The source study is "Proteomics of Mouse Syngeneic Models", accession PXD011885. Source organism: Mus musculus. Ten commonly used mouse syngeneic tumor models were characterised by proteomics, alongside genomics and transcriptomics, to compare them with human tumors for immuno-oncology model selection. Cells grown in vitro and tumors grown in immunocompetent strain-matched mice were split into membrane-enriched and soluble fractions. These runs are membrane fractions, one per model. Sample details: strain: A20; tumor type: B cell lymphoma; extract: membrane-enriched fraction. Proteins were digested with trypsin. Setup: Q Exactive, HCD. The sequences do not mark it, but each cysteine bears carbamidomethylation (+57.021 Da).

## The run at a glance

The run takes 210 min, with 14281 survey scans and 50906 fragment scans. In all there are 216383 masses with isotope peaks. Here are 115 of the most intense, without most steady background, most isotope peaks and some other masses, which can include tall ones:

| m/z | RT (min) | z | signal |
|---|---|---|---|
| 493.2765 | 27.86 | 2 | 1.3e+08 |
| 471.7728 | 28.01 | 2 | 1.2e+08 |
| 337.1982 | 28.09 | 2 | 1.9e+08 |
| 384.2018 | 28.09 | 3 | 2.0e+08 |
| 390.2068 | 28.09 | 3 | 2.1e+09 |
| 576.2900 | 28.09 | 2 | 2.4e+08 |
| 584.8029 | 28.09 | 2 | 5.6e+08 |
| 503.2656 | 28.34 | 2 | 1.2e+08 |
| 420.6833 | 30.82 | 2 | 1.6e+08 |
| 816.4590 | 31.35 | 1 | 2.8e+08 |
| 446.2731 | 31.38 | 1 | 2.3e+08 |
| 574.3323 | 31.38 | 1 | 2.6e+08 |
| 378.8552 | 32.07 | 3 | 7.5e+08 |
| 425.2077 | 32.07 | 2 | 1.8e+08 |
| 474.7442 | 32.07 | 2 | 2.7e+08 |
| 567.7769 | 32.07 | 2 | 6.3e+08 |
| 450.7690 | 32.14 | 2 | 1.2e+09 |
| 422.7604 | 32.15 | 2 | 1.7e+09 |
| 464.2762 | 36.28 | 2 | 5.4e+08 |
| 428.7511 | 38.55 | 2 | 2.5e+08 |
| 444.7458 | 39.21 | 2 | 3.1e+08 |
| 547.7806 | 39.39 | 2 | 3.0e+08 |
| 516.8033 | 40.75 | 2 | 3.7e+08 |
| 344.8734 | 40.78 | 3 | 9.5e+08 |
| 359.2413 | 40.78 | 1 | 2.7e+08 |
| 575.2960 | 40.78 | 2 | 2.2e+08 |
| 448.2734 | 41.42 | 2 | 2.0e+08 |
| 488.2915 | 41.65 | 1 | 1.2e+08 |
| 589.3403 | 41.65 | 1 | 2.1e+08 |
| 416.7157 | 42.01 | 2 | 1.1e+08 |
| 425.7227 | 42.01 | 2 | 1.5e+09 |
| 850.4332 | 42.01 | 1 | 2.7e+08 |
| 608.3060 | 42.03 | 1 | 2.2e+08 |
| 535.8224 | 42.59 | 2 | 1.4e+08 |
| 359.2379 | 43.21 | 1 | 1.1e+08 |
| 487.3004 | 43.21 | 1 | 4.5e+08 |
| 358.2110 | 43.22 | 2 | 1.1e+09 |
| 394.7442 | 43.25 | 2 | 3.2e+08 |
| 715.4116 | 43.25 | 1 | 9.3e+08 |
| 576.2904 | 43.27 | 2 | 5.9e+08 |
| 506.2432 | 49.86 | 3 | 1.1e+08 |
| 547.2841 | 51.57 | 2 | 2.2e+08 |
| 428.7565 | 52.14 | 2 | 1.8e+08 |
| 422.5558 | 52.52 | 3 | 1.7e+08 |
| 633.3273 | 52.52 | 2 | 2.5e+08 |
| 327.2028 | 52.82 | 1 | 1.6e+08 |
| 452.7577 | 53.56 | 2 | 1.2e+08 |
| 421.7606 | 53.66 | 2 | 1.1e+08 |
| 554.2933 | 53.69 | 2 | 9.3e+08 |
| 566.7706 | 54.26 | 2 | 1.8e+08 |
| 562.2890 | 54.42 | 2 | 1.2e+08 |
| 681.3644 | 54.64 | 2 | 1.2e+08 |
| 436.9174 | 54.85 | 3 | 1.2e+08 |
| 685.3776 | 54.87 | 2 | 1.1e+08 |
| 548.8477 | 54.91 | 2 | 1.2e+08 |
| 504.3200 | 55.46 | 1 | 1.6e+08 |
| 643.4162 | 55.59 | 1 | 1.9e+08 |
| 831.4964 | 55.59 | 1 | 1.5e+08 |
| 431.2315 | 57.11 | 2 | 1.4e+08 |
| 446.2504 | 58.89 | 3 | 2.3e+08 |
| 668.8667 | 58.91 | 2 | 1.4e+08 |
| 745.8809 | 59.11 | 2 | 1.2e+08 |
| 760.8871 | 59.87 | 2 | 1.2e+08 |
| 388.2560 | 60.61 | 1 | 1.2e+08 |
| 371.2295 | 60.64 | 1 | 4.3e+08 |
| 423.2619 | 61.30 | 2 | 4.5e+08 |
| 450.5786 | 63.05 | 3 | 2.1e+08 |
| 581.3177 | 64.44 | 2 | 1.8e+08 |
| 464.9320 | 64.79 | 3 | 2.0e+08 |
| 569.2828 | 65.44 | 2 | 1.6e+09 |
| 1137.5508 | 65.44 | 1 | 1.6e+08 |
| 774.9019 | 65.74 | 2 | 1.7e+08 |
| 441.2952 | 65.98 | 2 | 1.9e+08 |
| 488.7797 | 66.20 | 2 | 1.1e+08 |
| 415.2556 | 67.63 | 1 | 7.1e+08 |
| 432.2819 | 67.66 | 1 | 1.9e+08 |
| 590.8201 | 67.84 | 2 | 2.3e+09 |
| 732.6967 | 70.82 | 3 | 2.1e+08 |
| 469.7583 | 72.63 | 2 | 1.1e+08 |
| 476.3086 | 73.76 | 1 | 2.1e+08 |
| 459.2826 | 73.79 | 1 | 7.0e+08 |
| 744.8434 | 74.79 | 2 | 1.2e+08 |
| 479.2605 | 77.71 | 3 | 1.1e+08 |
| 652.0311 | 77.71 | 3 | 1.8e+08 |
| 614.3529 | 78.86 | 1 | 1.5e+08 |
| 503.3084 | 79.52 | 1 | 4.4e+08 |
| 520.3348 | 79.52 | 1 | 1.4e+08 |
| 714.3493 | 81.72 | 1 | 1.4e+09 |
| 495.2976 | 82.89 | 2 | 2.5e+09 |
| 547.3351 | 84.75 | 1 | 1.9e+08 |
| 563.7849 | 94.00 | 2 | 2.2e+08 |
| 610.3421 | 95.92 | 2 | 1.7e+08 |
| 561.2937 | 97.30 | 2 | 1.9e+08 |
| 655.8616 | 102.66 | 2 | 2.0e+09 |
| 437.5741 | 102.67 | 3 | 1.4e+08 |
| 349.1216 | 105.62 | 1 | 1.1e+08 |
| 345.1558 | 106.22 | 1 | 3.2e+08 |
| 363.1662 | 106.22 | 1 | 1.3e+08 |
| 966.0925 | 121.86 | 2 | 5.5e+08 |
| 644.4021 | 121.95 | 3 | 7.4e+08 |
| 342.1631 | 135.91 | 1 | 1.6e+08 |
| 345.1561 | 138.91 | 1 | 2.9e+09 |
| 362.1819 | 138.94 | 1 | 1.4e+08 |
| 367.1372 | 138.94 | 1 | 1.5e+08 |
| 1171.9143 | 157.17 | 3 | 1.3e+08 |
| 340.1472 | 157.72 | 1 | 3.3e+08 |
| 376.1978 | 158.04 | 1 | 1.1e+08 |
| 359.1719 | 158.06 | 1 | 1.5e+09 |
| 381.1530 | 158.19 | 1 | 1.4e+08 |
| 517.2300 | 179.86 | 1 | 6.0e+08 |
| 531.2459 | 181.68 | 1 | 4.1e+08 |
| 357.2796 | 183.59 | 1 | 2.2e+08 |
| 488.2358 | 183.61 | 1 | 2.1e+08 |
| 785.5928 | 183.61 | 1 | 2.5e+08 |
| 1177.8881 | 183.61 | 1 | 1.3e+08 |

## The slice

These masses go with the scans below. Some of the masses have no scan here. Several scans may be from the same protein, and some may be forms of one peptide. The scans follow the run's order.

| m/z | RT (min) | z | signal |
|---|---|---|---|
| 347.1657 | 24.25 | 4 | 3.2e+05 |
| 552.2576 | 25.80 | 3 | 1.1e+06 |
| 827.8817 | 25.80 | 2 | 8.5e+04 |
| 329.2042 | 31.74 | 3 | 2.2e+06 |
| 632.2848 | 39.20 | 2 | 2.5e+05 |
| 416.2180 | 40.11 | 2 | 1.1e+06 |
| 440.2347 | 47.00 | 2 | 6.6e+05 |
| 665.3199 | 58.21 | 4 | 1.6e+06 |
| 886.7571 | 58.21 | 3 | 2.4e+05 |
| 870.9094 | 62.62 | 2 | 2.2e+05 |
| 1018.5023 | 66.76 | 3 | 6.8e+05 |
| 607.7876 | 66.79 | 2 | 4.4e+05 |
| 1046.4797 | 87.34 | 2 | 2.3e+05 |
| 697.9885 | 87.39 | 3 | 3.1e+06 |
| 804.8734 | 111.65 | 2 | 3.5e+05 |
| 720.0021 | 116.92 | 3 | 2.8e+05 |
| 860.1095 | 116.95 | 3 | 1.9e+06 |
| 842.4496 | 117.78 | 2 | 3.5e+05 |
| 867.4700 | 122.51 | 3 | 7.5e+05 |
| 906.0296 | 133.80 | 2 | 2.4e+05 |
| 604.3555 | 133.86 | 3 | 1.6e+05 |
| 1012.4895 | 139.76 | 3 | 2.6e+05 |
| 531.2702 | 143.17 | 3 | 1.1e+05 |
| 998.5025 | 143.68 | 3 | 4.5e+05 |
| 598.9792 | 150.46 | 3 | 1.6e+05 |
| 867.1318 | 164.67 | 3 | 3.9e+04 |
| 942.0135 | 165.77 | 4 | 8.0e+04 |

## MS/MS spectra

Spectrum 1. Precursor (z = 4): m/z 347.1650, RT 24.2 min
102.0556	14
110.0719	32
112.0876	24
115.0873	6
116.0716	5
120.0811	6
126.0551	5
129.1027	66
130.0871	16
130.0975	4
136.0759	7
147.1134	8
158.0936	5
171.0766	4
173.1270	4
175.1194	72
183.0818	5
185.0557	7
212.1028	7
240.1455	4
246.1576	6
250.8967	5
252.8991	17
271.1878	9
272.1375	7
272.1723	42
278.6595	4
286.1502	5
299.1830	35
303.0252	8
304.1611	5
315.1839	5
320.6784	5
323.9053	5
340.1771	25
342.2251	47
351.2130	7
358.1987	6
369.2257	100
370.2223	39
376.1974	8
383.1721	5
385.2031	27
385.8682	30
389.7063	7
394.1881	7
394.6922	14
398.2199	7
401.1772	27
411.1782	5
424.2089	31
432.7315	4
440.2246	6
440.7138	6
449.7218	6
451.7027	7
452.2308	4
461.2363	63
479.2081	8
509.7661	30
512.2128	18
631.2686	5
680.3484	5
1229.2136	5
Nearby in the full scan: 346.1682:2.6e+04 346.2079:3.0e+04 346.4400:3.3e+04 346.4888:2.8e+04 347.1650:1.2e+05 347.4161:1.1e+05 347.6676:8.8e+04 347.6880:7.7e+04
Call: DDRTEERDPPR
Estimated confidence: 90%
Protein: Eukaryotic translation initiation factor 3 subunit A (Eif3a, P23116)
Peaks accounted for:
102.0556	14	immonium E
110.0719	32	unknown
112.0876	24	immonium R-NH3
115.0873	6	unknown
116.0716	5	unknown
120.0811	6	unknown
126.0551	5	unknown
129.1027	66	unknown
130.0871	16	unknown
130.0975	4	unknown
136.0759	7	unknown
147.1134	8	unknown
158.0936	5	y1-NH3
171.0766	4	unknown
173.1270	4	unknown
175.1194	72	y1
183.0818	5	unknown
185.0557	7	unknown
212.1028	7	unknown
240.1455	4	unknown
246.1576	6	unknown
250.8967	5	unknown
252.8991	17	unknown
271.1878	9	unknown
272.1375	7	unknown
272.1723	42	y2
278.6595	4	unknown
286.1502	5	unknown
299.1830	35	unknown
303.0252	8	unknown
304.1611	5	unknown
315.1839	5	unknown
320.6784	5	y5++
323.9053	5	unknown
340.1771	25	unknown
342.2251	47	unknown
351.2130	7	y3-H2O
358.1987	6	unknown
369.2257	100	y3
370.2223	39	unknown
376.1974	8	y6-H2O++
383.1721	5	unknown
385.2031	27	y6++
385.8682	30	y9+++
389.7063	7	unknown
394.1881	7	unknown
394.6922	14	unknown
398.2199	7	unknown
401.1772	27	internal-ERD
411.1782	5	unknown
424.2089	31	y10+++
432.7315	4	unknown
440.2246	6	unknown
440.7138	6	y7-H2O++
449.7218	6	y7++
451.7027	7	b7++
452.2308	4	unknown
461.2363	63	unknown
479.2081	8	unknown
509.7661	30	unknown
512.2128	18	unknown
631.2686	5	unknown
680.3484	5	unknown
1229.2136	5	unknown

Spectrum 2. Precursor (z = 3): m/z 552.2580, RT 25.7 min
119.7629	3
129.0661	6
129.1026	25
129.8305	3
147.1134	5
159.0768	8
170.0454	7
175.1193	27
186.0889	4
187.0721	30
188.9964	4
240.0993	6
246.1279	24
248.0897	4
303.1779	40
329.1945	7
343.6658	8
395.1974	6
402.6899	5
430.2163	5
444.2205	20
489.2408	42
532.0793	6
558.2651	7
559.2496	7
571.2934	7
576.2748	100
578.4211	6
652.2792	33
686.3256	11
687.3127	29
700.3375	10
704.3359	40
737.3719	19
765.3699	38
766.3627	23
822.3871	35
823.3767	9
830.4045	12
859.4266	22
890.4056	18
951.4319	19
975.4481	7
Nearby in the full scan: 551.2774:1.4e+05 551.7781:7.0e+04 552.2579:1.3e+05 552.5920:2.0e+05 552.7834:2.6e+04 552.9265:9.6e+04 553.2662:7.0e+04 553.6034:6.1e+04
Call: GQAHGSGGLGEQSGEQR
Estimated confidence: 99%
Protein: N-terminal amino-acid N(alpha)-acetyltransferase NatA (Naa10, Q8R2U5)
Peaks accounted for:
119.7629	3	unknown
129.0661	6	unknown
129.1026	25	unknown
129.8305	3	unknown
147.1134	5	unknown
159.0768	8	internal-GE-CO
170.0454	7	unknown
175.1193	27	y1
186.0889	4	b2
187.0721	30	internal-GE
188.9964	4	unknown
240.0993	6	b3-NH3
246.1279	24	unknown
248.0897	4	unknown
303.1779	40	y2
329.1945	7	unknown
343.6658	8	y6-H2O++
395.1974	6	unknown
402.6899	5	b10-H2O++
430.2163	5	unknown
444.2205	20	unknown
489.2408	42	y4
532.0793	6	unknown
558.2651	7	y5-H2O
559.2496	7	y5-NH3
571.2934	7	unknown
576.2748	100	y5
578.4211	6	unknown
652.2792	33	b8
686.3256	11	y6-H2O
687.3127	29	y6-NH3
700.3375	10	unknown
704.3359	40	y6
737.3719	19	a9
765.3699	38	b9
766.3627	23	unknown
822.3871	35	b10
823.3767	9	unknown
830.4045	12	unknown
859.4266	22	unknown
890.4056	18	y8
951.4319	19	b11
975.4481	7	unknown

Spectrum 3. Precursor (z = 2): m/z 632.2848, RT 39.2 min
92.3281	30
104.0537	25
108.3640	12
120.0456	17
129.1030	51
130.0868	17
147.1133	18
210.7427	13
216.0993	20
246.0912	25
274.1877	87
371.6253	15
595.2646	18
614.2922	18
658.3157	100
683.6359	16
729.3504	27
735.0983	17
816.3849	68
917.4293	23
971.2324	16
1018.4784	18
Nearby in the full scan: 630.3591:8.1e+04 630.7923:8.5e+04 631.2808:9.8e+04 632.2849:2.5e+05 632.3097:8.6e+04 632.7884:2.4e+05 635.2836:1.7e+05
Call: MNTTSAPGDDVR
Estimated confidence: 90%
Protein: Dedicator of cytokinesis protein 2 (Dock2, Q8C3J5)
Peaks accounted for:
92.3281	30	unknown
104.0537	25	immonium M
108.3640	12	unknown
120.0456	17	unknown
129.1030	51	unknown
130.0868	17	unknown
147.1133	18	unknown
210.7427	13	unknown
216.0993	20	internal-NT
246.0912	25	b2
274.1877	87	y2
371.6253	15	unknown
595.2646	18	unknown
614.2922	18	unknown
658.3157	100	y6
683.6359	16	unknown
729.3504	27	y7
735.0983	17	unknown
816.3849	68	y8
917.4293	23	y9
971.2324	16	unknown
1018.4784	18	y10

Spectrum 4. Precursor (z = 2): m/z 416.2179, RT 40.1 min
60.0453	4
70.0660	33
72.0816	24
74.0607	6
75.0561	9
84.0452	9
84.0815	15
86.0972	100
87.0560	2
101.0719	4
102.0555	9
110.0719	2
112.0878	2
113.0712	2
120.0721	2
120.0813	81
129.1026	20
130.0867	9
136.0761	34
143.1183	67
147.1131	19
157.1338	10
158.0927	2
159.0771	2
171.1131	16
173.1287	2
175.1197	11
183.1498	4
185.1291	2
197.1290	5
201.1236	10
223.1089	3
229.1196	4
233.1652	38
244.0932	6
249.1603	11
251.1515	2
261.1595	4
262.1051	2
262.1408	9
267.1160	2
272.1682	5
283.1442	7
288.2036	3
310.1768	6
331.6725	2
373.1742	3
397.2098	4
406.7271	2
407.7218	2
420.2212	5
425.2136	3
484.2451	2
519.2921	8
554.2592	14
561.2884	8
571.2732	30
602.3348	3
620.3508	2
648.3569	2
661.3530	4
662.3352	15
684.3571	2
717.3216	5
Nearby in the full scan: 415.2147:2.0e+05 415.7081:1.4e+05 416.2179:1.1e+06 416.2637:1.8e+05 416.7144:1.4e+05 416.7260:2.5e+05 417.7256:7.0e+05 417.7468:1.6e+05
Call: FISSSYK
Estimated confidence: 99%
Protein: ATP-dependent RNA helicase DDX54 (Ddx54, Q8K4L0)
Peaks accounted for:
60.0453	4	immonium S
70.0660	33	unknown
72.0816	24	unknown
74.0607	6	unknown
75.0561	9	unknown
84.0452	9	unknown
84.0815	15	immonium K-NH3
86.0972	100	immonium L/I
87.0560	2	unknown
101.0719	4	unknown
102.0555	9	unknown
110.0719	2	unknown
112.0878	2	unknown
113.0712	2	unknown
120.0721	2	unknown
120.0813	81	immonium F
129.1026	20	y1-H2O
130.0867	9	y1-NH3
136.0761	34	immonium Y
143.1183	67	unknown
147.1131	19	y1
157.1338	10	unknown
158.0927	2	unknown
159.0771	2	unknown
171.1131	16	unknown
173.1287	2	internal-IS-CO
175.1197	11	unknown
183.1498	4	unknown
185.1291	2	unknown
197.1290	5	unknown
201.1236	10	internal-IS
223.1089	3	unknown
229.1196	4	unknown
233.1652	38	a2
244.0932	6	internal-SSS-H2O
249.1603	11	unknown
251.1515	2	unknown
261.1595	4	b2
262.1051	2	internal-SSS
262.1408	9	unknown
267.1160	2	unknown
272.1682	5	unknown
283.1442	7	unknown
288.2036	3	unknown
310.1768	6	y2
331.6725	2	unknown
373.1742	3	unknown
397.2098	4	y3
406.7271	2	unknown
407.7218	2	unknown
420.2212	5	unknown
425.2136	3	unknown
484.2451	2	y4
519.2921	8	unknown
554.2592	14	unknown
561.2884	8	unknown
571.2732	30	y5
602.3348	3	unknown
620.3508	2	unknown
648.3569	2	unknown
661.3530	4	unknown
662.3352	15	unknown
684.3571	2	y6
717.3216	5	unknown

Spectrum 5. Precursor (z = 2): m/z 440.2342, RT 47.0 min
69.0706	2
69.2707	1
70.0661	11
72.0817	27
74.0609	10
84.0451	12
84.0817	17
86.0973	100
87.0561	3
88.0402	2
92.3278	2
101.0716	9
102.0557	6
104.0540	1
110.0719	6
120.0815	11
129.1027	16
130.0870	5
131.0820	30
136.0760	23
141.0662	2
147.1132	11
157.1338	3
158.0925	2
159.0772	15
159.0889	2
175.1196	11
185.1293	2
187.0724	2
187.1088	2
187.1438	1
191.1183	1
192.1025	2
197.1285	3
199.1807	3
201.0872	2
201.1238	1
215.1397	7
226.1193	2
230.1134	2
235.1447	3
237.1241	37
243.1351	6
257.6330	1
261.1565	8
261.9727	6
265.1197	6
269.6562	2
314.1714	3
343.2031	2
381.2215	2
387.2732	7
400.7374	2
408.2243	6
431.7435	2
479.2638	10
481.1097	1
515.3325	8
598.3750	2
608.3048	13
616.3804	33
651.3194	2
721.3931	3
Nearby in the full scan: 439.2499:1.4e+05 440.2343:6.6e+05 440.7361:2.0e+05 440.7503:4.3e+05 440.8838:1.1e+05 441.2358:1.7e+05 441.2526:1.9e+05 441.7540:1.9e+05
Call: SAIEAFNK
Estimated confidence: 99%
Protein: Signal recognition particle subunit SRP68 (Srp68, Q8BMA6)
Peaks accounted for:
69.0706	2	unknown
69.2707	1	unknown
70.0661	11	unknown
72.0817	27	unknown
74.0609	10	unknown
84.0451	12	immonium E-H2O
84.0817	17	immonium K-NH3
86.0973	100	immonium L/I
87.0561	3	immonium N
88.0402	2	unknown
92.3278	2	unknown
101.0716	9	unknown
102.0557	6	immonium E
104.0540	1	unknown
110.0719	6	unknown
120.0815	11	immonium F
129.1027	16	y1-H2O
130.0870	5	y1-NH3
131.0820	30	a2
136.0760	23	unknown
141.0662	2	b2-H2O
147.1132	11	y1
157.1338	3	unknown
158.0925	2	unknown
159.0772	15	b2
159.0889	2	unknown
175.1196	11	unknown
185.1293	2	unknown
187.0724	2	unknown
187.1088	2	unknown
187.1438	1	unknown
191.1183	1	unknown
192.1025	2	unknown
197.1285	3	unknown
199.1807	3	unknown
201.0872	2	unknown
201.1238	1	unknown
215.1397	7	unknown
226.1193	2	unknown
230.1134	2	unknown
235.1447	3	unknown
237.1241	37	unknown
243.1351	6	unknown
257.6330	1	unknown
261.1565	8	y2
261.9727	6	unknown
265.1197	6	unknown
269.6562	2	unknown
314.1714	3	internal-AIE
343.2031	2	unknown
381.2215	2	unknown
387.2732	7	unknown
400.7374	2	unknown
408.2243	6	y3
431.7435	2	unknown
479.2638	10	y4
481.1097	1	unknown
515.3325	8	unknown
598.3750	2	unknown
608.3048	13	y5
616.3804	33	unknown
651.3194	2	unknown
721.3931	3	y6

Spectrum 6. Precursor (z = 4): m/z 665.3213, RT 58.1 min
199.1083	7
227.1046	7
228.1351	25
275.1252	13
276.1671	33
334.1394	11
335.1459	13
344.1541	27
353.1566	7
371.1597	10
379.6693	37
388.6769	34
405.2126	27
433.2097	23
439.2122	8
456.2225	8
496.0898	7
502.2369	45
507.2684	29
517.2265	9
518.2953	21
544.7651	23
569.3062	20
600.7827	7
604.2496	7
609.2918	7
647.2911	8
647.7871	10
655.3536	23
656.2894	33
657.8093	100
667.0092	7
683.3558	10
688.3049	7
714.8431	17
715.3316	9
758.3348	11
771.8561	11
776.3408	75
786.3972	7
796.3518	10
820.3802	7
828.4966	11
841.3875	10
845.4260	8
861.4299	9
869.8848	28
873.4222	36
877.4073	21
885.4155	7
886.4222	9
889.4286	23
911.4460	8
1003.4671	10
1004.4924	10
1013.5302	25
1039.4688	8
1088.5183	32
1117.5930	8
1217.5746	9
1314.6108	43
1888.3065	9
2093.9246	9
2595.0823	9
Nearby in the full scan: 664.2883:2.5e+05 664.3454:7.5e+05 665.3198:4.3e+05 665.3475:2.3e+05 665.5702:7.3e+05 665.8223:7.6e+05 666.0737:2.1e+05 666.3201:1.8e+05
Call: HHNQSTAINLNNPESQSMHLETR
Estimated confidence: 99%
Protein: Eukaryotic translation initiation factor 3 subunit A (Eif3a, P23116)
Peaks accounted for:
199.1083	7	internal-PE-CO
227.1046	7	internal-PE
228.1351	25	internal-IN
275.1252	13	b2
276.1671	33	y2
334.1394	11	unknown
335.1459	13	unknown
344.1541	27	b6-H2O++
353.1566	7	b6++
371.1597	10	b3-H2O
379.6693	37	b7-H2O++
388.6769	34	b7++
405.2126	27	y3
433.2097	23	unknown
439.2122	8	unknown
456.2225	8	internal-NLNN
496.0898	7	unknown
502.2369	45	b9++
507.2684	29	unknown
517.2265	9	b4
518.2953	21	y4
544.7651	23	y9++
569.3062	20	unknown
600.7827	7	unknown
604.2496	7	b5
609.2918	7	y10++
647.2911	8	unknown
647.7871	10	unknown
655.3536	23	y5
656.2894	33	unknown
657.8093	100	y11++
667.0092	7	unknown
683.3558	10	unknown
688.3049	7	unknown
714.8431	17	y12++
715.3316	9	unknown
758.3348	11	b7-H2O
771.8561	11	y13++
776.3408	75	b7
786.3972	7	y6
796.3518	10	unknown
820.3802	7	b15-H2O++
828.4966	11	unknown
841.3875	10	unknown
845.4260	8	unknown
861.4299	9	a8
869.8848	28	unknown
873.4222	36	y7
877.4073	21	unknown
885.4155	7	y15++
886.4222	9	unknown
889.4286	23	b8
911.4460	8	unknown
1003.4671	10	b9
1004.4924	10	unknown
1013.5302	25	unknown
1039.4688	8	unknown
1088.5183	32	y9
1117.5930	8	unknown
1217.5746	9	y10
1314.6108	43	y11
1888.3065	9	unknown
2093.9246	9	unknown
2595.0823	9	unknown

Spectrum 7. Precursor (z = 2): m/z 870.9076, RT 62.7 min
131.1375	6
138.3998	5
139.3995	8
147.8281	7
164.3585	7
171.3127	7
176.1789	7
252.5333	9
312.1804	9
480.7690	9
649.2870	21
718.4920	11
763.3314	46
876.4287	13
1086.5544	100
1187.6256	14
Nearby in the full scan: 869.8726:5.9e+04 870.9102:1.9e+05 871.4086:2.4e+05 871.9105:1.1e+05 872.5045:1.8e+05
Call: YSSDTTPLLNGSSQDR
Estimated confidence: 90%
Protein: Golgi SNAP receptor complex member 1 (Gosr1, O88630)
Peaks accounted for:
131.1375	6	unknown
138.3998	5	unknown
139.3995	8	unknown
147.8281	7	unknown
164.3585	7	unknown
171.3127	7	unknown
176.1789	7	unknown
252.5333	9	unknown
312.1804	9	unknown
480.7690	9	unknown
649.2870	21	y6
718.4920	11	unknown
763.3314	46	y7
876.4287	13	y8
1086.5544	100	y10
1187.6256	14	unknown

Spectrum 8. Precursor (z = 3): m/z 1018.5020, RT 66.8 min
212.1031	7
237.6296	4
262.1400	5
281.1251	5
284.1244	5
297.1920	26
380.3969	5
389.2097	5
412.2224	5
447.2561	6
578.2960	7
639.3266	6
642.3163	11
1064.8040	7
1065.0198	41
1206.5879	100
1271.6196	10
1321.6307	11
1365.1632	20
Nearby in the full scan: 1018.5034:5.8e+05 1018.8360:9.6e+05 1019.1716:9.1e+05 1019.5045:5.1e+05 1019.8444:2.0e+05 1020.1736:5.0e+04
Call: GPGLSTEPSVPDAQVSTRPSQSAGNADVNSK
Estimated confidence: 60%
Runners-up: something unlisted, probability 40%
Protein: 28S rRNA (cytosine-C(5))-methyltransferase (Nop2, Q922K7), if the peptide is right
Peaks accounted for:
212.1031	7	b3
237.6296	4	unknown
262.1400	5	unknown
281.1251	5	unknown
284.1244	5	internal-PDA
297.1920	26	unknown
380.3969	5	unknown
389.2097	5	unknown
412.2224	5	b5
447.2561	6	y4
578.2960	7	unknown
639.3266	6	unknown
642.3163	11	b7
1064.8040	7	unknown
1065.0198	41	y21++
1206.5879	100	y24++
1271.6196	10	unknown
1321.6307	11	y26++
1365.1632	20	y27++

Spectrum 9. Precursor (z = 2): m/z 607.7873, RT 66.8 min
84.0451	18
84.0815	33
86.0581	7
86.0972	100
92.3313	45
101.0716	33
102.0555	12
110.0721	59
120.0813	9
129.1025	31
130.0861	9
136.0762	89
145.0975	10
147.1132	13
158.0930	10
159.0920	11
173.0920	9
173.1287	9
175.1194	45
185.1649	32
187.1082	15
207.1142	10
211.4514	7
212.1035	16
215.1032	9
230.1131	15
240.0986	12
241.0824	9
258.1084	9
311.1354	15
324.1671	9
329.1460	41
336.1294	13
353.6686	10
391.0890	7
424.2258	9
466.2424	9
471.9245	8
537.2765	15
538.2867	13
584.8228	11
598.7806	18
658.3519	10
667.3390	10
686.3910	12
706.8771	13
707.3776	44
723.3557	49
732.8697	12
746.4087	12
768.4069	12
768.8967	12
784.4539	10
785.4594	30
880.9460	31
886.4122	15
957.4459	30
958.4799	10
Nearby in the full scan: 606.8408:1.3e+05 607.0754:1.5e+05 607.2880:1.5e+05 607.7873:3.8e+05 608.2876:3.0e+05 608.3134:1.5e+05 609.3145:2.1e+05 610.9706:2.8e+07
Call: QEAYWAQYR
Estimated confidence: 99%
Protein: Calcium homeostasis modulator protein 2 (Calhm2, Q8VEC4)
Peaks accounted for:
84.0451	18	immonium E-H2O
84.0815	33	unknown
86.0581	7	unknown
86.0972	100	unknown
92.3313	45	unknown
101.0716	33	a1
102.0555	12	immonium E
110.0721	59	unknown
120.0813	9	unknown
129.1025	31	unknown
130.0861	9	unknown
136.0762	89	immonium Y
145.0975	10	unknown
147.1132	13	unknown
158.0930	10	y1-NH3
159.0920	11	immonium W
173.0920	9	unknown
173.1287	9	unknown
175.1194	45	y1
185.1649	32	unknown
187.1082	15	unknown
207.1142	10	unknown
211.4514	7	unknown
212.1035	16	unknown
215.1032	9	unknown
230.1131	15	a2
240.0986	12	b2-H2O
241.0824	9	b2-NH3
258.1084	9	b2
311.1354	15	b3-H2O
324.1671	9	unknown
329.1460	41	b3
336.1294	13	unknown
353.6686	10	y5-NH3++
391.0890	7	unknown
424.2258	9	unknown
466.2424	9	y3
471.9245	8	unknown
537.2765	15	y4
538.2867	13	unknown
584.8228	11	unknown
598.7806	18	precursor-H2O++
658.3519	10	unknown
667.3390	10	unknown
686.3910	12	unknown
706.8771	13	unknown
707.3776	44	unknown
723.3557	49	y5
732.8697	12	unknown
746.4087	12	unknown
768.4069	12	unknown
768.8967	12	unknown
784.4539	10	unknown
785.4594	30	unknown
880.9460	31	unknown
886.4122	15	y6
957.4459	30	y7
958.4799	10	unknown

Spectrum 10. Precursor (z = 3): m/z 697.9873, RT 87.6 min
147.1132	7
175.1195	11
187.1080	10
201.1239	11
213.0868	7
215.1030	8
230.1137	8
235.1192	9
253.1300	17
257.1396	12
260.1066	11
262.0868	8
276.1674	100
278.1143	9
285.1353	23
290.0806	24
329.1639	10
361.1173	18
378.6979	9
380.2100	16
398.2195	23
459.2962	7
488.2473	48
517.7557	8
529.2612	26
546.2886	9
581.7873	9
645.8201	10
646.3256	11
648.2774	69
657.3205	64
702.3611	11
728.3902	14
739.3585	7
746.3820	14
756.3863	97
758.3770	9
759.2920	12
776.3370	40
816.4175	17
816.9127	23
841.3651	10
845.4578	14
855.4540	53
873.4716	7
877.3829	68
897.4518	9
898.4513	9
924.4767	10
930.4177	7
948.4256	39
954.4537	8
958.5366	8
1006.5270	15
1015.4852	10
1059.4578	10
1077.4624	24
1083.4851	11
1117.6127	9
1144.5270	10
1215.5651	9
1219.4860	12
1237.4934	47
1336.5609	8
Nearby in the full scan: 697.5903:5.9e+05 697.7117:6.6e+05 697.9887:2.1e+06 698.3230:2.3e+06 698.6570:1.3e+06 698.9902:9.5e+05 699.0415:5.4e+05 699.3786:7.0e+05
Call: HFIMQVVCEATQCPDTR
Estimated confidence: 99%
Protein: Importin subunit beta-1 (Kpnb1, P70168)
Peaks accounted for:
147.1132	7	unknown
175.1195	11	y1
187.1080	10	unknown
201.1239	11	unknown
213.0868	7	internal-PD
215.1030	8	unknown
230.1137	8	internal-TQ
235.1192	9	unknown
253.1300	17	unknown
257.1396	12	a2
260.1066	11	internal-MQ
262.0868	8	internal-CE-CO
276.1674	100	y2
278.1143	9	unknown
285.1353	23	b2
290.0806	24	internal-CE
329.1639	10	b5++
361.1173	18	internal-CEA
378.6979	9	b6++
380.2100	16	b3-H2O
398.2195	23	b3
459.2962	7	unknown
488.2473	48	y4
517.7557	8	unknown
529.2612	26	b4
546.2886	9	unknown
581.7873	9	unknown
645.8201	10	unknown
646.3256	11	unknown
648.2774	69	y5
657.3205	64	b5
702.3611	11	unknown
728.3902	14	a6
739.3585	7	b6-NH3
746.3820	14	unknown
756.3863	97	b6
758.3770	9	unknown
759.2920	12	unknown
776.3370	40	y6
816.4175	17	unknown
816.9127	23	unknown
841.3651	10	unknown
845.4578	14	unknown
855.4540	53	b7
873.4716	7	unknown
877.3829	68	y7
897.4518	9	unknown
898.4513	9	unknown
924.4767	10	unknown
930.4177	7	y8-H2O
948.4256	39	y8
954.4537	8	unknown
958.5366	8	unknown
1006.5270	15	unknown
1015.4852	10	b8
1059.4578	10	y9-H2O
1077.4624	24	y9
1083.4851	11	unknown
1117.6127	9	unknown
1144.5270	10	b9
1215.5651	9	b10
1219.4860	12	y10-H2O
1237.4934	47	y10
1336.5609	8	y11

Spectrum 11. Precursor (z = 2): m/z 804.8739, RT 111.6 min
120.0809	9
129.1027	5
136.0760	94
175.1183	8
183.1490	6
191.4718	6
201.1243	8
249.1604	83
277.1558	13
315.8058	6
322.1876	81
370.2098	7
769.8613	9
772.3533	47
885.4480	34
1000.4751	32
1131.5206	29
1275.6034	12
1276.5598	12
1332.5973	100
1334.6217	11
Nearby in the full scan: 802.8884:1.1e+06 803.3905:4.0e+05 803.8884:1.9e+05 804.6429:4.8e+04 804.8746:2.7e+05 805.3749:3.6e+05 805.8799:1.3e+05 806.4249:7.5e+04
Call: YLGGSMDLSTFDFR
Estimated confidence: 99%
Protein: Methyl-CpG-binding domain protein 3 (Mbd3, Q9Z2D8)
Peaks accounted for:
120.0809	9	immonium F
129.1027	5	unknown
136.0760	94	immonium Y
175.1183	8	y1
183.1490	6	unknown
191.4718	6	unknown
201.1243	8	internal-LS
249.1604	83	a2
277.1558	13	b2
315.8058	6	unknown
322.1876	81	y2
370.2098	7	unknown
769.8613	9	unknown
772.3533	47	y6
885.4480	34	y7
1000.4751	32	y8
1131.5206	29	y9
1275.6034	12	unknown
1276.5598	12	unknown
1332.5973	100	y12
1334.6217	11	unknown

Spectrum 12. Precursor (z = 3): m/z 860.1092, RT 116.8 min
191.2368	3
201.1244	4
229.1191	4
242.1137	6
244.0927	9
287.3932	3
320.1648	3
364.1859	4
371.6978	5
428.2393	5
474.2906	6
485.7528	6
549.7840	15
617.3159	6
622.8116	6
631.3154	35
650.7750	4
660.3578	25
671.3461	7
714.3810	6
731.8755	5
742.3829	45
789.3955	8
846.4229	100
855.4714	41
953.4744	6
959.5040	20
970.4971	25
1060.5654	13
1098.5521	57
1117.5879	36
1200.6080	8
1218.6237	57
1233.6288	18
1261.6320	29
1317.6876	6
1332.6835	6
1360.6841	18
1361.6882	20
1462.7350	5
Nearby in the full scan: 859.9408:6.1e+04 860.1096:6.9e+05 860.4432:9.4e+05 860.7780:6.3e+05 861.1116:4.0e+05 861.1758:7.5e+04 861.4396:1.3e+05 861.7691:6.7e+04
Call: RAEISNAIDQYVTGTIGEGEDLVK
Estimated confidence: 99%
Protein: Bifunctional purine biosynthesis protein ATIC (Atic, Q9CWJ9)
Peaks accounted for:
191.2368	3	unknown
201.1244	4	internal-IS
229.1191	4	internal-ID
242.1137	6	unknown
244.0927	9	internal-DQ
287.3932	3	unknown
320.1648	3	unknown
364.1859	4	internal-YVT
371.6978	5	b7++
428.2393	5	b8++
474.2906	6	y4
485.7528	6	b9++
549.7840	15	b10++
617.3159	6	unknown
622.8116	6	unknown
631.3154	35	b11++
650.7750	4	unknown
660.3578	25	y6
671.3461	7	b6
714.3810	6	unknown
731.8755	5	y14-H2O++
742.3829	45	b7
789.3955	8	y7
846.4229	100	y8
855.4714	41	b8
953.4744	6	b9-NH3
959.5040	20	y9
970.4971	25	b9
1060.5654	13	y10
1098.5521	57	b10
1117.5879	36	y11
1200.6080	8	y12-H2O
1218.6237	57	y12
1233.6288	18	a11
1261.6320	29	b11
1317.6876	6	y13
1332.6835	6	unknown
1360.6841	18	b12
1361.6882	20	b12 M+1
1462.7350	5	y14-H2O

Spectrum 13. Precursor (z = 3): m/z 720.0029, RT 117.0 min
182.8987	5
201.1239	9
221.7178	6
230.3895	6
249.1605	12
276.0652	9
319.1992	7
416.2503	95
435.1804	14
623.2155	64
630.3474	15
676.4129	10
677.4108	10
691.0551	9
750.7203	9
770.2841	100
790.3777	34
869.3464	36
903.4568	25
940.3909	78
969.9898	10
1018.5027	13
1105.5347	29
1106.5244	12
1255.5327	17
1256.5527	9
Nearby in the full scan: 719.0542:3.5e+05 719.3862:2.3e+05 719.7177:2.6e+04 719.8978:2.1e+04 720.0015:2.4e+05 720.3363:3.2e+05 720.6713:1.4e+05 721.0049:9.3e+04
Call: M(ox)SSFGD(-h2o)FVALSDICDVPTAK
Estimated confidence: 35%
Runners-up: M(ox)S(-h2o)SFGDFVALSDICDVPTAK, probability 25%; M(ox)SS(-h2o)FGDFVALSDICDVPTAK, probability 25%
These differ only in where the modification sits.
Protein: Bifunctional purine biosynthesis protein ATIC (Atic, Q9CWJ9)
Peaks accounted for (best match):
182.8987	5	unknown
201.1239	9	y2-NH3
221.7178	6	unknown
230.3895	6	unknown
249.1605	12	y5-H2O++
276.0652	9	internal-CD
319.1992	7	y3
416.2503	95	y4
435.1804	14	unknown
623.2155	64	b6
630.3474	15	y6
676.4129	10	unknown
677.4108	10	unknown
691.0551	9	unknown
750.7203	9	unknown
770.2841	100	b7
790.3777	34	y7
869.3464	36	b8
903.4568	25	y8
940.3909	78	b9
969.9898	10	unknown
1018.5027	13	unknown
1105.5347	29	y10
1106.5244	12	unknown
1255.5327	17	b12
1256.5527	9	unknown

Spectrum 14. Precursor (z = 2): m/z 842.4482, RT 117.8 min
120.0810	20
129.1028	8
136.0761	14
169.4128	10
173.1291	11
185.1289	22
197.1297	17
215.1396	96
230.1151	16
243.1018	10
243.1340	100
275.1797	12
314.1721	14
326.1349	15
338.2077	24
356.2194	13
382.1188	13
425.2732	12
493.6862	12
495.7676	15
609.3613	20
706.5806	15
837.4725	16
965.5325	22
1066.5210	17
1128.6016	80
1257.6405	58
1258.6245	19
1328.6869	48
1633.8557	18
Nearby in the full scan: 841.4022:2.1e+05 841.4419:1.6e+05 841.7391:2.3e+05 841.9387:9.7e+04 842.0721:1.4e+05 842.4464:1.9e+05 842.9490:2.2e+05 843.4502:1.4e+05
Call: ELLAEYQDLTFLTK
Estimated confidence: 99%
Protein: Calcium and integrin-binding protein 1 (Cib1, Q9Z0F4)
Peaks accounted for:
120.0810	20	immonium F
129.1028	8	y1-H2O
136.0761	14	immonium Y
169.4128	10	unknown
173.1291	11	unknown
185.1289	22	internal-LA
197.1297	17	unknown
215.1396	96	a2
230.1151	16	unknown
243.1018	10	unknown
243.1340	100	b2
275.1797	12	unknown
314.1721	14	internal-LAE
326.1349	15	unknown
338.2077	24	b3-H2O
356.2194	13	b3
382.1188	13	unknown
425.2732	12	unknown
493.6862	12	unknown
495.7676	15	unknown
609.3613	20	y5
706.5806	15	unknown
837.4725	16	y7
965.5325	22	y8
1066.5210	17	unknown
1128.6016	80	y9
1257.6405	58	y10
1258.6245	19	unknown
1328.6869	48	y11
1633.8557	18	unknown

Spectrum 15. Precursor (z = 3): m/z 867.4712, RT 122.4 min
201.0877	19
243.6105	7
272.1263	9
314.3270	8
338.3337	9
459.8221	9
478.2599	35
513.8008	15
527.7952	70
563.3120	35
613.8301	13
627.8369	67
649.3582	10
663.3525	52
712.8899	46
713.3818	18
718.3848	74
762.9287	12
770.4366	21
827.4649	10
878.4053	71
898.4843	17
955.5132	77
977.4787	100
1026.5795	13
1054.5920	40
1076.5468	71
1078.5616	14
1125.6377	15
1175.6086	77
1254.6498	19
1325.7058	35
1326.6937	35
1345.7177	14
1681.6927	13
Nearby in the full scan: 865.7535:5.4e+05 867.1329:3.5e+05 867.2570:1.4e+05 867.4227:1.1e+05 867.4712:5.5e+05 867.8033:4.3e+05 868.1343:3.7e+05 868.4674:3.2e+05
Call: RGLLCGLGAGVAEAVVVVCPMETIK as its M+1 isotope
Estimated confidence: 90%
Protein: Tricarboxylate transport protein, mitochondrial (Slc25a1, Q8JZU2)
Peaks accounted for:
201.0877	19	internal-AE
243.6105	7	unknown
272.1263	9	internal-AEA
314.3270	8	unknown
338.3337	9	unknown
459.8221	9	unknown
478.2599	35	b10++
513.8008	15	unknown
527.7952	70	b11++
563.3120	35	b12++
613.8301	13	unknown
627.8369	67	b13++
649.3582	10	unknown
663.3525	52	b14++
712.8899	46	b15++
713.3818	18	unknown
718.3848	74	y6
762.9287	12	unknown
770.4366	21	b7
827.4649	10	b8
878.4053	71	y7
898.4843	17	b9
955.5132	77	b10
977.4787	100	y8
1026.5795	13	unknown
1054.5920	40	b11
1076.5468	71	y9
1078.5616	14	unknown
1125.6377	15	b12
1175.6086	77	y10
1254.6498	19	b13
1325.7058	35	b14
1326.6937	35	unknown
1345.7177	14	y12
1681.6927	13	unknown

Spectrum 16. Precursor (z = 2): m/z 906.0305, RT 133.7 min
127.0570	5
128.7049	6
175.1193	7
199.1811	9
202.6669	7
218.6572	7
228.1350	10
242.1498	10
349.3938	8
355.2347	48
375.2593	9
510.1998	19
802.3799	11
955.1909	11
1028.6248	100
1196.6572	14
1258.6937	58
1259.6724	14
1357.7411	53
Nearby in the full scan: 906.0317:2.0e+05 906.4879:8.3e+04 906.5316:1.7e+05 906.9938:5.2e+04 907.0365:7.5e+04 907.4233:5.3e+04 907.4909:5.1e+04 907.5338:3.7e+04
Call: LLQVVDDPQALAIFLR
Estimated confidence: 90%
Protein: Glutamate-rich WD repeat-containing protein 1 (Grwd1, Q810D6)
Peaks accounted for:
127.0570	5	unknown
128.7049	6	unknown
175.1193	7	y1
199.1811	9	a2
202.6669	7	unknown
218.6572	7	unknown
228.1350	10	internal-QV
242.1498	10	internal-LQ
349.3938	8	unknown
355.2347	48	b3
375.2593	9	unknown
510.1998	19	unknown
802.3799	11	unknown
955.1909	11	unknown
1028.6248	100	y9
1196.6572	14	unknown
1258.6937	58	y11
1259.6724	14	unknown
1357.7411	53	y12

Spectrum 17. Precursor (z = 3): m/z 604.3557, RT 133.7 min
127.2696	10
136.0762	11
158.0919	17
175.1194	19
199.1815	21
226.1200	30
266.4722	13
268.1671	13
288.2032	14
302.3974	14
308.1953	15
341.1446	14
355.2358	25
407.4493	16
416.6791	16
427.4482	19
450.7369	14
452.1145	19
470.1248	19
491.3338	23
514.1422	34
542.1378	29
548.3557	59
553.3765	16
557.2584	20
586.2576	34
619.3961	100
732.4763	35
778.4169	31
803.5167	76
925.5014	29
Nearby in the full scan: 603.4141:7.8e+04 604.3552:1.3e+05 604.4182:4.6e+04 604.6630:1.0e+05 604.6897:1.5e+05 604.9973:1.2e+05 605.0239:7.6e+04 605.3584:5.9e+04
Call: LLQVVDDPQALAIFLR
Estimated confidence: 99%
Protein: Glutamate-rich WD repeat-containing protein 1 (Grwd1, Q810D6)
Peaks accounted for:
127.2696	10	unknown
136.0762	11	unknown
158.0919	17	y1-NH3
175.1194	19	y1
199.1815	21	a2
226.1200	30	internal-PQ
266.4722	13	unknown
268.1671	13	unknown
288.2032	14	y2
302.3974	14	unknown
308.1953	15	unknown
341.1446	14	internal-DPQ
355.2358	25	b3
407.4493	16	unknown
416.6791	16	unknown
427.4482	19	unknown
450.7369	14	unknown
452.1145	19	unknown
470.1248	19	unknown
491.3338	23	unknown
514.1422	34	unknown
542.1378	29	unknown
548.3557	59	y4
553.3765	16	b5
557.2584	20	unknown
586.2576	34	unknown
619.3961	100	y5
732.4763	35	y6
778.4169	31	unknown
803.5167	76	y7
925.5014	29	unknown

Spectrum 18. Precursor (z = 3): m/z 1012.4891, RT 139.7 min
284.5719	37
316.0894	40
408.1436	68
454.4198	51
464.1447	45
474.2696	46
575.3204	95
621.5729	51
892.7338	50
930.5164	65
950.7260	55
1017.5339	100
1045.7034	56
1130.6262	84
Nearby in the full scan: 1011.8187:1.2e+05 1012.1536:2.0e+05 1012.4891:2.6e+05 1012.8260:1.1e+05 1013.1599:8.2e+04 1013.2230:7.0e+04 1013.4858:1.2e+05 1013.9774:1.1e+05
Call: ELAEQYEMEIFDYELLSQNLTQQAK as its M+2 isotope
Estimated confidence: 55%
Runners-up: something unlisted, probability 45%
Protein: Dedicator of cytokinesis protein 2 (Dock2, Q8C3J5), if the peptide is right
Peaks accounted for:
284.5719	37	unknown
316.0894	40	unknown
408.1436	68	internal-DYE
454.4198	51	unknown
464.1447	45	unknown
474.2696	46	y4
575.3204	95	y5
621.5729	51	unknown
892.7338	50	unknown
930.5164	65	y8
950.7260	55	unknown
1017.5339	100	y9
1045.7034	56	unknown
1130.6262	84	y10

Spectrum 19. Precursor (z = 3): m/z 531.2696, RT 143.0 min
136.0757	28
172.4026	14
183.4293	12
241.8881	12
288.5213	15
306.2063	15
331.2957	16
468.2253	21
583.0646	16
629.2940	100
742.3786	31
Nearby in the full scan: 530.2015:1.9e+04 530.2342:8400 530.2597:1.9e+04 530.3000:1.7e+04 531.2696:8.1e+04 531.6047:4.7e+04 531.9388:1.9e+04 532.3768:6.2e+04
Call: ETLYETIIGYFDK
Estimated confidence: 60%
Runners-up: something unlisted, probability 40%
Protein: Dedicator of cytokinesis protein 2 (Dock2, Q8C3J5), if the peptide is right
Peaks accounted for:
136.0757	28	immonium Y
172.4026	14	unknown
183.4293	12	unknown
241.8881	12	unknown
288.5213	15	unknown
306.2063	15	unknown
331.2957	16	unknown
468.2253	21	unknown
583.0646	16	unknown
629.2940	100	y5
742.3786	31	y6

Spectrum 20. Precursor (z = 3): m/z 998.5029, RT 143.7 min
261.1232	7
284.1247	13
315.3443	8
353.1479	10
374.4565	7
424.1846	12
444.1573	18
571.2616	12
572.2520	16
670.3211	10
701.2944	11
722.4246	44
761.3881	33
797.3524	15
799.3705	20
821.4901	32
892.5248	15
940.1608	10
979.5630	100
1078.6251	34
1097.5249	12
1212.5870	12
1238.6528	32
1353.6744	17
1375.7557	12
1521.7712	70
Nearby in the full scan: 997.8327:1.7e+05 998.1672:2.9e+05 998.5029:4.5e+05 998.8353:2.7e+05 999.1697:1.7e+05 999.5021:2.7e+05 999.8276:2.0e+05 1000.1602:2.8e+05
Call: no confident match

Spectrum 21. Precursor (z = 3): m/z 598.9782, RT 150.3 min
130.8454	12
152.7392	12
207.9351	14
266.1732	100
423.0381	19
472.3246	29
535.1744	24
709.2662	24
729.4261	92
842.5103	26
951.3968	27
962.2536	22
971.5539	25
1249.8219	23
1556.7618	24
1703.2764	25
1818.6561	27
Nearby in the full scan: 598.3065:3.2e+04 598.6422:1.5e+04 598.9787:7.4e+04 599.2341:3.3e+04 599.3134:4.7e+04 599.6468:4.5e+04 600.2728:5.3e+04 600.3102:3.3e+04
Call: MFETMAIEIEQLLAR
Estimated confidence: 90%
Protein: Golgi SNAP receptor complex member 1 (Gosr1, O88630)
Peaks accounted for:
130.8454	12	unknown
152.7392	12	unknown
207.9351	14	unknown
266.1732	100	unknown
423.0381	19	unknown
472.3246	29	y4
535.1744	24	unknown
709.2662	24	unknown
729.4261	92	y6
842.5103	26	y7
951.3968	27	unknown
962.2536	22	unknown
971.5539	25	y8
1249.8219	23	unknown
1556.7618	24	unknown
1703.2764	25	unknown
1818.6561	27	unknown

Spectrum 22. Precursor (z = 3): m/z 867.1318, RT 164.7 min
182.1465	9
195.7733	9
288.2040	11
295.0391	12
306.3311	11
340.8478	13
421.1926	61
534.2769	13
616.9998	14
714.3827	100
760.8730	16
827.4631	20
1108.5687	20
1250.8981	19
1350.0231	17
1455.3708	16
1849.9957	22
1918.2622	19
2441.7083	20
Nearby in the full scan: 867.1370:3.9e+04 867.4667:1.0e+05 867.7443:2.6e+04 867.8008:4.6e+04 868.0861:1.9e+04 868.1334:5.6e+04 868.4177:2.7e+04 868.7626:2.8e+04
Call: ICFIPGMVGPILEMTLIPEAELR
Estimated confidence: 60%
Runners-up: something unlisted, probability 40%
Protein: Dedicator of cytokinesis protein 2 (Dock2, Q8C3J5), if the peptide is right
Peaks accounted for:
182.1465	9	unknown
195.7733	9	unknown
288.2040	11	y2
295.0391	12	unknown
306.3311	11	unknown
340.8478	13	unknown
421.1926	61	b3
534.2769	13	b4
616.9998	14	unknown
714.3827	100	y6
760.8730	16	unknown
827.4631	20	y7
1108.5687	20	unknown
1250.8981	19	unknown
1350.0231	17	unknown
1455.3708	16	unknown
1849.9957	22	unknown
1918.2622	19	unknown
2441.7083	20	unknown

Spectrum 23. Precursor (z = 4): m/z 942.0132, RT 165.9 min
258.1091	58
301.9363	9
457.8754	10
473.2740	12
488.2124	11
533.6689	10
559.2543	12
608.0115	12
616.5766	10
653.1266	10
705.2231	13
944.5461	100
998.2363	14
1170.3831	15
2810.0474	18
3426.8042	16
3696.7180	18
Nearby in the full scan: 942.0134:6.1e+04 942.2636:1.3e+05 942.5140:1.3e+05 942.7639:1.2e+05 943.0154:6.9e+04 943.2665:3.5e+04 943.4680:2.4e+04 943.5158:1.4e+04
Call: DAAVMAFGSILEGPEPNQLKPLVIQAMPTLIELMK
Estimated confidence: 60%
Runners-up: something unlisted, probability 40%
Protein: Importin subunit beta-1 (Kpnb1, P70168), if the peptide is right
Peaks accounted for:
258.1091	58	b3
301.9363	9	unknown
457.8754	10	unknown
473.2740	12	unknown
488.2124	11	b5
533.6689	10	unknown
559.2543	12	b6
608.0115	12	unknown
616.5766	10	unknown
653.1266	10	unknown
705.2231	13	unknown
944.5461	100	y8
998.2363	14	unknown
1170.3831	15	unknown
2810.0474	18	unknown
3426.8042	16	unknown
3696.7180	18	unknown

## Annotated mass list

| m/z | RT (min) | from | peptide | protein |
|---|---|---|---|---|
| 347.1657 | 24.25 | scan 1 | DDRTEERDPPR | Eif3a |
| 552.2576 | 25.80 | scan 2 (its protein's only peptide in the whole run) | GQAHGSGGLGEQSGEQR | Naa10 (rests on one peptide) |
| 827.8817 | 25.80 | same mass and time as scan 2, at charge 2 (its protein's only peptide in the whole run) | GQAHGSGGLGEQSGEQR | Naa10 (rests on one peptide) |
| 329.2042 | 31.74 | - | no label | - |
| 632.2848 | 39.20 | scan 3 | MNTTSAPGDDVR | Dock2 |
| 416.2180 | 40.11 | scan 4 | FISSSYK | Ddx54 |
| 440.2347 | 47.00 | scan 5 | SAIEAFNK | Srp68 |
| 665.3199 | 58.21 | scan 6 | HHNQSTAINLNNPESQSMHLETR | Eif3a |
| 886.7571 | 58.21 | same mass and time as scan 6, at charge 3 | HHNQSTAINLNNPESQSMHLETR | Eif3a |
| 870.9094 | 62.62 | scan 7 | YSSDTTPLLNGSSQDR | Gosr1 |
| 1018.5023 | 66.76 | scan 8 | GPGLSTEPSVPDAQVSTRPSQSAGNADVNSK (uncertain) | Nop2, if the peptide is right |
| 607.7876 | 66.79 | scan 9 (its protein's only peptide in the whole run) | QEAYWAQYR | Calhm2 (rests on one peptide) |
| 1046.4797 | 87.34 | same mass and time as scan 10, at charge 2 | HFIMQVVCEATQCPDTR | Kpnb1 |
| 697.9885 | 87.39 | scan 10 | HFIMQVVCEATQCPDTR | Kpnb1 |
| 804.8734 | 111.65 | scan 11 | YLGGSMDLSTFDFR | Mbd3 |
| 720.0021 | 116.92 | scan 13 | M(ox)SSFGD(-h2o)FVALSDICDVPTAK (site uncertain) | Atic |
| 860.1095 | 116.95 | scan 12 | RAEISNAIDQYVTGTIGEGEDLVK | Atic |
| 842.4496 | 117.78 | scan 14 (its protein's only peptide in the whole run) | ELLAEYQDLTFLTK | Cib1 (rests on one peptide) |
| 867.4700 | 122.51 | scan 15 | RGLLCGLGAGVAEAVVVVCPMETIK as its M+1 isotope | Slc25a1 |
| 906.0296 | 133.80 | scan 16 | LLQVVDDPQALAIFLR | Grwd1 |
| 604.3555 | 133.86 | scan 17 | LLQVVDDPQALAIFLR | Grwd1 |
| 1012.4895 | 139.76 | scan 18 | ELAEQYEMEIFDYELLSQNLTQQAK as its M+2 isotope (uncertain) | Dock2, if the peptide is right |
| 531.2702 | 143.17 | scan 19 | ETLYETIIGYFDK (uncertain) | Dock2, if the peptide is right |
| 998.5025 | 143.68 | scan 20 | no label | - |
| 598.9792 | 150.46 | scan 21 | MFETMAIEIEQLLAR | Gosr1 |
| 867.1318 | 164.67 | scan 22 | ICFIPGMVGPILEMTLIPEAELR (uncertain) | Dock2, if the peptide is right |
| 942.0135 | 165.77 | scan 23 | DAAVMAFGSILEGPEPNQLKPLVIQAMPTLIELMK (uncertain) | Kpnb1, if the peptide is right |

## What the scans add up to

- Scans 1 and 6: 2 peptides of Eukaryotic translation initiation factor 3 subunit A (Eif3a, P23116). These scans cover residues 211-233 and 1282-1292 of its 1344 residues.
- Scans 7 and 21: 2 peptides of Golgi SNAP receptor complex member 1 (Gosr1, O88630). These scans cover residues 50-80 of its 250 residues.
- Scans 12 and 13: 2 peptides of Bifunctional purine biosynthesis protein ATIC (Atic, Q9CWJ9). These scans cover residues 312-331 and 484-507 of its 592 residues.